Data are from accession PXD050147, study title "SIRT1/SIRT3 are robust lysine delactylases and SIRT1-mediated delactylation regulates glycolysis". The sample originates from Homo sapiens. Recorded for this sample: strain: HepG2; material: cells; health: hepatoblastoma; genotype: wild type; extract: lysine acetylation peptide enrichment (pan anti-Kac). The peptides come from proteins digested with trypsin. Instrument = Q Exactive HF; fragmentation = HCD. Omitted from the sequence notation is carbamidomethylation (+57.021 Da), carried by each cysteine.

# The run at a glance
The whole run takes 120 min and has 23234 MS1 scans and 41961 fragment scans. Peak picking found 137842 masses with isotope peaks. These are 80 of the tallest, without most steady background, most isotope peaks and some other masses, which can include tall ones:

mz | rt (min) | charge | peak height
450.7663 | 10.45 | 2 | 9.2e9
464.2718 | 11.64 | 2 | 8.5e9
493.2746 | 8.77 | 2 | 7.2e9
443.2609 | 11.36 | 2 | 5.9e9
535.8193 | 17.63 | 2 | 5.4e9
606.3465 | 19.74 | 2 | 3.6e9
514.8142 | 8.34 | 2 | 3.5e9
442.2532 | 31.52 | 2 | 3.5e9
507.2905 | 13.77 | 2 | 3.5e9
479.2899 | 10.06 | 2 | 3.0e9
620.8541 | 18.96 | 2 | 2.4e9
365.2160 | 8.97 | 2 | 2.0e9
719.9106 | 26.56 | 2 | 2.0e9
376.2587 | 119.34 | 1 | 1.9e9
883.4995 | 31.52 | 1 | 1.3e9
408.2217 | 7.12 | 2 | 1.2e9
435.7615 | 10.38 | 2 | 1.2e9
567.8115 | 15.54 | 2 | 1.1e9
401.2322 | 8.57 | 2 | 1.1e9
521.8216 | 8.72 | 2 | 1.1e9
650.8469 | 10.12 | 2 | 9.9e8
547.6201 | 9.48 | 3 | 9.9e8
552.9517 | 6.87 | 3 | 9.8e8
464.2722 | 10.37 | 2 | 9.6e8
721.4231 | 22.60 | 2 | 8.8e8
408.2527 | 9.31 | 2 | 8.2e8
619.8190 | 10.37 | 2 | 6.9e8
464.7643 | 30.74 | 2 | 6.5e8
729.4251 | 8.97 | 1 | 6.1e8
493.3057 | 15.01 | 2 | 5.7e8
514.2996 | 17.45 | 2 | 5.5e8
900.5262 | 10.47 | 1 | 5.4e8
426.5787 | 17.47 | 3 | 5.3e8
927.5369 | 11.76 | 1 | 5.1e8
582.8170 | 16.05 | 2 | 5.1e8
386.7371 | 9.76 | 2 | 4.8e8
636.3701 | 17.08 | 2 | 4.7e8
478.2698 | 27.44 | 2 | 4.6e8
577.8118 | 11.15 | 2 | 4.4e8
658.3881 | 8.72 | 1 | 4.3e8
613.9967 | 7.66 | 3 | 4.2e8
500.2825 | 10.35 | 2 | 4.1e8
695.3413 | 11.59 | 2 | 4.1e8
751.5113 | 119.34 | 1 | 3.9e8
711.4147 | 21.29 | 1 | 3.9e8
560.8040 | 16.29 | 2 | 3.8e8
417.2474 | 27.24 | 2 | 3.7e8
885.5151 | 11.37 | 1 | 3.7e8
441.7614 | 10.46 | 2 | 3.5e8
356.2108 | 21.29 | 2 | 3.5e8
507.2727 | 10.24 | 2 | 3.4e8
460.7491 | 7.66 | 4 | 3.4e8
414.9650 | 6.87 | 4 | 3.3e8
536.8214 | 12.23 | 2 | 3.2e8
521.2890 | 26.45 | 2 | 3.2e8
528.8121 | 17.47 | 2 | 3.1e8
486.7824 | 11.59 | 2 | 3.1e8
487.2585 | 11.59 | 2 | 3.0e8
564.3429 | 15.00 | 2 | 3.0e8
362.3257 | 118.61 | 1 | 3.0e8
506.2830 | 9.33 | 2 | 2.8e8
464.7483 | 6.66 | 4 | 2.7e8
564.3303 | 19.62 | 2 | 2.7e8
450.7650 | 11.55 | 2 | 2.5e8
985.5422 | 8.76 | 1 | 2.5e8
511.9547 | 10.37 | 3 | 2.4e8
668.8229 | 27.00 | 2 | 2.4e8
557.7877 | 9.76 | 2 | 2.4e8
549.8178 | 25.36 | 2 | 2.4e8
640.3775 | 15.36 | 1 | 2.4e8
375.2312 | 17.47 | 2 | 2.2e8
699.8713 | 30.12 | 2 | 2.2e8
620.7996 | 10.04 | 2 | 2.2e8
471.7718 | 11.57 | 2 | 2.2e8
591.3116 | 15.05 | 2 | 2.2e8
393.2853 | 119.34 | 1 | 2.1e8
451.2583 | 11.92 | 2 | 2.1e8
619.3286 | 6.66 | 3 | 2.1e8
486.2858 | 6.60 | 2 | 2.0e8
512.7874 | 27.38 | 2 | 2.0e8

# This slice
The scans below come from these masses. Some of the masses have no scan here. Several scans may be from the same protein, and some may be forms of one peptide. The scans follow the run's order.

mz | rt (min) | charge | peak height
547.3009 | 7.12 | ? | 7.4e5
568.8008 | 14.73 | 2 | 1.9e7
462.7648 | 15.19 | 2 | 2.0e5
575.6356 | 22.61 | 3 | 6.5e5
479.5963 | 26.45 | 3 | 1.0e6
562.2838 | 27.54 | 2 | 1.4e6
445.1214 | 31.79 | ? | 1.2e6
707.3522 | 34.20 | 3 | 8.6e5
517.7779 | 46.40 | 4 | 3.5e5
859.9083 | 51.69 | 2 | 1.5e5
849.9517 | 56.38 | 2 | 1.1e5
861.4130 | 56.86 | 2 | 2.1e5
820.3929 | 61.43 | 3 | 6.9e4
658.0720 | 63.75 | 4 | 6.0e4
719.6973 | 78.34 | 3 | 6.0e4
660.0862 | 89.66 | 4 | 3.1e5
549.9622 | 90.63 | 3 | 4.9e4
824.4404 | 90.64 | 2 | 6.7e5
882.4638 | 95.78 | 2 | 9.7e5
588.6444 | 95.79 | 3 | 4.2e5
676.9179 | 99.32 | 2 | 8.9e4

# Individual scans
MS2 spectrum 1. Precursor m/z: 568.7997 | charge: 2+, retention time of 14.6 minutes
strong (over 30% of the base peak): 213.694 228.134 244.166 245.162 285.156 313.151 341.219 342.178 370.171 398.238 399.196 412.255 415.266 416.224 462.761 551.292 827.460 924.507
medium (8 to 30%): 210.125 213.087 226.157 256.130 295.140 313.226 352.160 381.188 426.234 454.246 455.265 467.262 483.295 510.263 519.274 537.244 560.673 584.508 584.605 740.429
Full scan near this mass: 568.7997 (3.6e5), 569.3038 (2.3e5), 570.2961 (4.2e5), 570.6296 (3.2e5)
Fragment ions: 244.17 = y2, 412.26 = y4, 483.30 = y5, 740.43 = y7, 827.46 = y8, 924.51 = y9, 462.76 = y9²⁺, 213.09 = b2, 226.16 = y2-H2O, 454.25 = y9-NH3²⁺, 256.13 = int SAP, 426.23 = int K(ac)SAP
Peptide call: PDPSK(ac)SAPAPK
Estimated confidence: secure, 99%
Protein: Histone H2B type 3-B (H2BC26, Q8N257)

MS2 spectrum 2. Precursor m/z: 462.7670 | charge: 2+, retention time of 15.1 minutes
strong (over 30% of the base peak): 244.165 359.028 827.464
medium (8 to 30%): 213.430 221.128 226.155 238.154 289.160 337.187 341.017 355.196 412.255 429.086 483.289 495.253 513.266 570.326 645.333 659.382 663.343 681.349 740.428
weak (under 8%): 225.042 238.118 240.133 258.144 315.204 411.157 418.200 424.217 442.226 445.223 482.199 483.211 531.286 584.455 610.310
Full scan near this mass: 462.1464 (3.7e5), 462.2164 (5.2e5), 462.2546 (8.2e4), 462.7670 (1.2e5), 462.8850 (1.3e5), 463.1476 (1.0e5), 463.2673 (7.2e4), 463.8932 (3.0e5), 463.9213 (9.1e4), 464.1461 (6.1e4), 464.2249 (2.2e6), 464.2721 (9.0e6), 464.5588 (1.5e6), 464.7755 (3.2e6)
Compared with scan 1, the neutral mass is about 212.07 Da lighter. Shared peaks include scan 1's y2, y4, y5, y7 and y8.
Fragment ions: 244.17 = y2, 315.20 = y3, 412.26 = y4, 483.29 = y5, 570.33 = y6, 740.43 = y7, 827.46 = y8, 355.20 = b3, 442.23 = b4, 513.27 = b5, 610.31 = b6, 681.35 = b7, 226.16 = y2-H2O, 337.19 = b3-H2O, 424.22 = b4-H2O, 495.25 = b5-H2O, 663.34 = b7-H2O, 240.13 = int APA, 258.14 = int SK(ac)
Peptide call: PSK(ac)SAPAPK
Estimated confidence: probable, 90%
Protein: Histone H2B type 3-B (H2BC26, Q8N257) (or a close relative)

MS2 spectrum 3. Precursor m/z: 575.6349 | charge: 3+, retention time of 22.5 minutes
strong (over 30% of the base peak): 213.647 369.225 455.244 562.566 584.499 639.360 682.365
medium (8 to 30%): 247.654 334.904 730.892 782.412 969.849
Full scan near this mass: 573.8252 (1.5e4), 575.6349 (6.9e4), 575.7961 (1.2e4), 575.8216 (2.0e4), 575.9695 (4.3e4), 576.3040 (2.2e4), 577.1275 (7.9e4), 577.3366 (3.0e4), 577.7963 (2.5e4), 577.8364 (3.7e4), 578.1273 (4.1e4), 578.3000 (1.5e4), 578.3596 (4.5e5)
Fragment ions: 369.23 = y3, 782.41 = y7, 682.37 = y12²⁺, 455.24 = y12³⁺, 730.89 = y13²⁺
Peptide call: YTPPPHHIGK(ac)GEPRP
Estimated confidence: probable, 90%
Protein: NADH dehydrogenase [ubiquinone] iron-sulfur protein 5 (NDUFS5, O43920)

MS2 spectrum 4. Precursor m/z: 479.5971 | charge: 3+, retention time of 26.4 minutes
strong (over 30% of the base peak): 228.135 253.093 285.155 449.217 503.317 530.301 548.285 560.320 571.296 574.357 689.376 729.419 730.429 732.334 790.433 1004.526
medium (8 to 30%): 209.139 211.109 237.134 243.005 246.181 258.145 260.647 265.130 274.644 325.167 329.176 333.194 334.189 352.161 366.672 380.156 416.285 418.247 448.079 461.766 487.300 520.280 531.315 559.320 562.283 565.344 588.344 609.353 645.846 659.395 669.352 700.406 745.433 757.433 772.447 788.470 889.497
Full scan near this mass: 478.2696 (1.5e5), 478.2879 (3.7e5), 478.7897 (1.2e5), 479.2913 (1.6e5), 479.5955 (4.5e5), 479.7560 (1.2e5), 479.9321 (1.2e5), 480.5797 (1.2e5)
Fragment ions: 246.18 = y2, 416.29 = y3, 503.32 = y4, 574.36 = y5, 689.38 = y6, 790.43 = y7, 889.50 = y8, 1004.53 = y9, 571.30 = y10²⁺, 669.35 = y12²⁺, 548.29 = b5, 274.64 = b5²⁺, 645.85 = b12²⁺, 562.28 = y10-H2O²⁺, 334.19 = int PVH, 352.16 = int VHD, 449.22 = int PVHD
Peptide call: VPVHDVTDASK(ac)VK
Estimated confidence: secure, 99%
Protein: Filamin-A (FLNA, P21333)

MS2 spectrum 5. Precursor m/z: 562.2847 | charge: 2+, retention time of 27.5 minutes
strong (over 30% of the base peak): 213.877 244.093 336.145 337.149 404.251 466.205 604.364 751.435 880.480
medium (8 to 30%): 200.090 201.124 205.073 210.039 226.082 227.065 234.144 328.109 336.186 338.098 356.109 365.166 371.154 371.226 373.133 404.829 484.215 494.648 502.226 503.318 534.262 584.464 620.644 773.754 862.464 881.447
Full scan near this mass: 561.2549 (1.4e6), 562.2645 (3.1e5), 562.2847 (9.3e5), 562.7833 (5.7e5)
Fragment ions: 234.14 = y2, 404.25 = y3, 503.32 = y4, 604.36 = y5, 751.44 = y6, 880.48 = y7, 244.09 = b2, 373.13 = b3, 862.46 = y7-H2O, 226.08 = b2-H2O, 227.07 = b2-NH3, 356.11 = b3-NH3, 201.12 = int TV, 371.23 = int TVK(ac)
Peptide call: DQEFTVK(ac)SK
Estimated confidence: secure, 99%
Protein: Filamin-A (FLNA, P21333)

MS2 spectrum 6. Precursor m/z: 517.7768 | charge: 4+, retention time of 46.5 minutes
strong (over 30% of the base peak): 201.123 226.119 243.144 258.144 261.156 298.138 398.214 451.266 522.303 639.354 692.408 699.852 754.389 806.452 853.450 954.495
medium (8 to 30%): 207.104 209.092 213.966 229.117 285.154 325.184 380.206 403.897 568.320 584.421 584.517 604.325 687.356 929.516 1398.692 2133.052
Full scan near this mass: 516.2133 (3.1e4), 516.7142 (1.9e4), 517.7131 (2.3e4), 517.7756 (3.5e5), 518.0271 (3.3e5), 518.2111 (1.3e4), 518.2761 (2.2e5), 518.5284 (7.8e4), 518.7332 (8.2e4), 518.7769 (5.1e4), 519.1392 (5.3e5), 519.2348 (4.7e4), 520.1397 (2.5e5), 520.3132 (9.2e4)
Fragment ions: 261.16 = y3, 398.21 = y4, 568.32 = y5, 639.35 = y6, 754.39 = y7, 853.45 = y8, 285.15 = y8³⁺, 954.50 = y9, 1398.69 = y13, 699.85 = y13²⁺, 604.33 = y17³⁺, 258.14 = b3, 243.14 = y3-H2O, 380.21 = y4-H2O, 201.12 = int TV, 298.14 = int PAE
Peptide call: TGVAVNKPAEFTVDAK(ac)HGGK
Estimated confidence: probable, 90%
Protein: Filamin-A (FLNA, P21333)

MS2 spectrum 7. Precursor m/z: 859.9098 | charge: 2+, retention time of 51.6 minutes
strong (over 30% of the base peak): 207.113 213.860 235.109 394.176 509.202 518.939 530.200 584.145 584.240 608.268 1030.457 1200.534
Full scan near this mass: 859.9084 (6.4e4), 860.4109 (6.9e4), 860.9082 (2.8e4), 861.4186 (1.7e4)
Fragment ions: 394.18 = y3, 509.20 = y4, 608.27 = y5, 1030.46 = y9, 1200.53 = y10, 235.11 = b2, 207.11 = a2
Peptide call: AYVGQK(ac)SSFTVDCSK
Estimated confidence: probable, 90%
Protein: Filamin-A (FLNA, P21333)

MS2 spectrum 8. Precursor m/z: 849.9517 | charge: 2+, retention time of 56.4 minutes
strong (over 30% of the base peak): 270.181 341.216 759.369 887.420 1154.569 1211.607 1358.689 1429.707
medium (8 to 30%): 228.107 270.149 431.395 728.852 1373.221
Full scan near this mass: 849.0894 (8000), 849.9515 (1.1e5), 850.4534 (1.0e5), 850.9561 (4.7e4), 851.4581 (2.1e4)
Fragment ions: 759.37 = y9, 887.42 = y10, 1154.57 = y13, 1211.61 = y14, 1358.69 = y15, 1429.71 = y16, 270.18 = b2, 341.22 = b3
Peptide call: VK(ac)AFGPGLQGGSAGSPAR
Estimated confidence: probable, 85%
Protein: Filamin-A (FLNA, P21333)

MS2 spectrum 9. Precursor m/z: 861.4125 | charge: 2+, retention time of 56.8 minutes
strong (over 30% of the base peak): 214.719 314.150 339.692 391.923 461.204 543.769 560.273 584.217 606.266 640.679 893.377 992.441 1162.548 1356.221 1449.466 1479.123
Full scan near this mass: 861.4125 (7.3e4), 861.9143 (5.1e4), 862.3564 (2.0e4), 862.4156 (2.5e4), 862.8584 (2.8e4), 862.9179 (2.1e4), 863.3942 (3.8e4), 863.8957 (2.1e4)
Fragment ions: 606.27 = y5, 893.38 = y8, 992.44 = y9, 1162.55 = y10, 461.20 = b4, 560.27 = b5, 314.15 = b3-H2O
Peptide call: SPFEVK(ac)VGTECGNQK
Estimated confidence: probable, 90%
Protein: Filamin-A (FLNA, P21333)

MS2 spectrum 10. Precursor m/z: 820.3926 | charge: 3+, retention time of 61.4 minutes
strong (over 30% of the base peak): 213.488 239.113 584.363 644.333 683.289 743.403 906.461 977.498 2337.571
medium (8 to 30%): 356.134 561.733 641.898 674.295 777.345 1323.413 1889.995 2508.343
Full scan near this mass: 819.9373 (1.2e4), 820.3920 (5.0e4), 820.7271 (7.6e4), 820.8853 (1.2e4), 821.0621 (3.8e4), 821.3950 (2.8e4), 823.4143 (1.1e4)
Fragment ions: 644.33 = y6, 743.40 = y7, 906.46 = y8, 977.50 = y9, 239.11 = b2, 777.35 = b14²⁺, 683.29 = b12-H2O²⁺
Peptide call: THIQDNHDGTYTVAYVPDVTGR
Estimated confidence: uncertain, 60%
Protein: Filamin-A (FLNA, P21333), if the peptide is right

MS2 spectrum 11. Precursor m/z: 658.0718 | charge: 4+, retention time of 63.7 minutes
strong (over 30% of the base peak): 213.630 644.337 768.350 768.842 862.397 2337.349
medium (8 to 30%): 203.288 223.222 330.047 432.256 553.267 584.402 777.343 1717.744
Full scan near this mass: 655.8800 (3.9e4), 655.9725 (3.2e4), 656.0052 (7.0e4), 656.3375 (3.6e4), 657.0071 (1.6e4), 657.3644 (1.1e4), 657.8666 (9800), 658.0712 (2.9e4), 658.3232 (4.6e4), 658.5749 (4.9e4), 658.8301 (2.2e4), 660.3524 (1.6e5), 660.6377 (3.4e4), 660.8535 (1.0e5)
Fragment ions: 432.26 = y4, 644.34 = y6, 777.34 = b13²⁺, 862.40 = b15²⁺, 768.35 = b13-H2O²⁺, 768.84 = b13-NH3²⁺
Peptide call: K(ac)THIQDNHDGTYTVAYVPDVTGR
Estimated confidence: uncertain, 60%
Protein: Filamin-A (FLNA, P21333), if the peptide is right

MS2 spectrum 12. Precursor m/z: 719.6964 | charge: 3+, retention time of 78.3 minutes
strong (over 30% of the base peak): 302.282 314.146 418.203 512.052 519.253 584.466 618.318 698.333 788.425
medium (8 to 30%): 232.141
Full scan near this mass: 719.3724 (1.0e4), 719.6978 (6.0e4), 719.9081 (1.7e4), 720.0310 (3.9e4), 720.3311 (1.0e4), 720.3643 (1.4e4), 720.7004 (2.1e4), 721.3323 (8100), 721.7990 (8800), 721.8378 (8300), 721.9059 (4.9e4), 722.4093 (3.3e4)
Fragment ions: 232.14 = y2, 418.20 = y4, 519.25 = y5, 618.32 = y6, 788.43 = y7, 698.33 = b6
Peptide call: FADQHVPGSPFSVK(ac)VTGEGR
Estimated confidence: probable, 90%
Protein: Filamin-A (FLNA, P21333)

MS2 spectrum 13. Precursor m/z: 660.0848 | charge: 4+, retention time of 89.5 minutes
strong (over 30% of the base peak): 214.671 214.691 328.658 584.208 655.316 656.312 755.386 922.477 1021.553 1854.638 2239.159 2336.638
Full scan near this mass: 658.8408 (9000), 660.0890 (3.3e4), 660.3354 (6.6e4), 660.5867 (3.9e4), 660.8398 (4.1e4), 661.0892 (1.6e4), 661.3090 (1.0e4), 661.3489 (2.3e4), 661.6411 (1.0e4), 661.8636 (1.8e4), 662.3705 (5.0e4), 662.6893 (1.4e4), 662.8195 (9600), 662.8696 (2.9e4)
Fragment ions: 655.32 = y7, 922.48 = y10, 1021.55 = y11, 656.31 = b5, 328.66 = b5²⁺, 755.39 = b6
Peptide call: YK(ac)GQHVPGSPFQFTVGPLGEGGAHK
Estimated confidence: uncertain, 55%
Close rivals: (ac)-YKGQHVPGSPFQFTVGPLGEGGAHK (outside chance, 5%)
Localization is not certain.
Protein: Filamin-A (FLNA, P21333), if the peptide is right

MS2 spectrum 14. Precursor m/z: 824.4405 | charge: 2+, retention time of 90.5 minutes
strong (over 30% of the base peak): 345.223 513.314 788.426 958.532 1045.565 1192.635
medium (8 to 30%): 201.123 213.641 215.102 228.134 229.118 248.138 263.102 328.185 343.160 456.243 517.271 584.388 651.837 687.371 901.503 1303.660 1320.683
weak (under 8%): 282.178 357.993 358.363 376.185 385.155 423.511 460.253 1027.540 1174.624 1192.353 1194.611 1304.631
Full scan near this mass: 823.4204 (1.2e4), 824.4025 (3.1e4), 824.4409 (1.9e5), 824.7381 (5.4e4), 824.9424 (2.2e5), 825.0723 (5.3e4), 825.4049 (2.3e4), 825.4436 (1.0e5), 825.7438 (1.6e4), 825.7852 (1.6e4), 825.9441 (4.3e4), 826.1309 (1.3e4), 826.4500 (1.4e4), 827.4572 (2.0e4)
Fragment ions: 345.22 = y3, 460.25 = y4, 517.27 = y5, 687.37 = y6, 788.43 = y7, 901.50 = y8, 958.53 = y9, 1045.57 = y10, 1192.64 = y11, 1320.68 = y12, 229.12 = b2, 328.19 = b3, 456.24 = b4, 1303.66 = b12, 1027.54 = y10-H2O, 1174.62 = y11-H2O, 651.84 = y12-H2O²⁺, 201.12 = a2, 215.10 = int DV, 228.13 = int VQ, 343.16 = int DVQ
Peptide call: LDVQFSGLTK(ac)GDAVR
Estimated confidence: secure, 99%
Protein: Filamin-A (FLNA, P21333)

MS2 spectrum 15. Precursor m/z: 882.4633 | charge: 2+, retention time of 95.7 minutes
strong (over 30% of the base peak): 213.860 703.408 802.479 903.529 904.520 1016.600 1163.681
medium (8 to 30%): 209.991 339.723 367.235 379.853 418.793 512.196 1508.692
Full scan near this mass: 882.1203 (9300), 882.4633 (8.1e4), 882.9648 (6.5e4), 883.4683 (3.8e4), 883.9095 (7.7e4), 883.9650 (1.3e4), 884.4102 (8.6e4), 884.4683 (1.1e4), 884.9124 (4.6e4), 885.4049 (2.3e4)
Fragment ions: 703.41 = y6, 802.48 = y7, 903.53 = y8, 1016.60 = y9, 1163.68 = y10
Peptide call: ALADDDFLTVTGK(ac)TVR
Estimated confidence: probable, 90%
Protein: DNA replication licensing factor MCM4 (MCM4, P33991)

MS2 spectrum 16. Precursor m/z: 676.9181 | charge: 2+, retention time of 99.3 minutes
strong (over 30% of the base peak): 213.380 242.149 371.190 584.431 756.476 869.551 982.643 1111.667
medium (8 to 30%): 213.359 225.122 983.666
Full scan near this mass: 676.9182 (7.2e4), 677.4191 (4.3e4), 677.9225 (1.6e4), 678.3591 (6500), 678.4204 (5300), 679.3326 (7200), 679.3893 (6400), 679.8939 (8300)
Fragment ions: 756.48 = y7, 869.55 = y8, 982.64 = y9, 1111.67 = y10, 242.15 = b2, 371.19 = b3, 225.12 = b2-NH3
Peptide call: AK(ac)ELLGQGLLLR
Estimated confidence: probable, 85%
Close rivals: (ac)-AKELLGQGLLLR (outside chance, 5%)
Localization is not certain.
Protein: Eukaryotic translation initiation factor 3 subunit C-like protein (EIF3CL, B5ME19) (or a close relative)

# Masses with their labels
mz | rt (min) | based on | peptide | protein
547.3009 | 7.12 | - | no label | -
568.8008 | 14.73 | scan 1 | PDPSK(ac)SAPAPK | H2BC26
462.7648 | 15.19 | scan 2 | PSK(ac)SAPAPK | H2BC26 (or a close relative)
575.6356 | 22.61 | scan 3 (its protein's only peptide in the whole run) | YTPPPHHIGK(ac)GEPRP | NDUFS5 (rests on one peptide)
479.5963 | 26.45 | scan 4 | VPVHDVTDASK(ac)VK | FLNA
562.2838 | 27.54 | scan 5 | DQEFTVK(ac)SK | FLNA
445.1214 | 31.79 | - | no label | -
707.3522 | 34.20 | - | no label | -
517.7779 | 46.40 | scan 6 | TGVAVNKPAEFTVDAK(ac)HGGK | FLNA
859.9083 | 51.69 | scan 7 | AYVGQK(ac)SSFTVDCSK | FLNA
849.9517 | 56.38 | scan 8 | VK(ac)AFGPGLQGGSAGSPAR | FLNA
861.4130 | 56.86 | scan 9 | SPFEVK(ac)VGTECGNQK | FLNA
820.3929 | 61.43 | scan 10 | THIQDNHDGTYTVAYVPDVTGR (uncertain) | FLNA, if the peptide is right
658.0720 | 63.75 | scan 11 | K(ac)THIQDNHDGTYTVAYVPDVTGR (uncertain) | FLNA, if the peptide is right
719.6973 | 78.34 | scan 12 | FADQHVPGSPFSVK(ac)VTGEGR | FLNA
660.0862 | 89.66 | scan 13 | YK(ac)GQHVPGSPFQFTVGPLGEGGAHK (uncertain) | FLNA, if the peptide is right
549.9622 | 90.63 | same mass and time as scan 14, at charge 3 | LDVQFSGLTK(ac)GDAVR | FLNA
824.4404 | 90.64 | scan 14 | LDVQFSGLTK(ac)GDAVR | FLNA
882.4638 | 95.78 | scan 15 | ALADDDFLTVTGK(ac)TVR | MCM4
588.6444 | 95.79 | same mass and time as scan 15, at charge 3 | ALADDDFLTVTGK(ac)TVR | MCM4
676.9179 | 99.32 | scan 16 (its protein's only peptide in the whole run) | AK(ac)ELLGQGLLLR (site uncertain) | EIF3CL (or a close relative) (rests on one peptide)

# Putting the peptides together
- Scans 1 and 2: 2 peptides of Histone H2B type 3-B (H2BC26, Q8N257). These scans cover residues 2-12 of its 126 residues. 1 of the peptides could also come from a close relative.
- Scans 4, 5, 6, 7, 8, 9, 12 and 14: 8 peptides of Filamin-A (FLNA, P21333). These scans cover residues 564-578, 685-704, 907-921, 988-996, 1070-1087, 1440-1452, 2120-2139 and 2570-2584 of its 2647 residues. Scans 10, 11 and 13 may belong here too.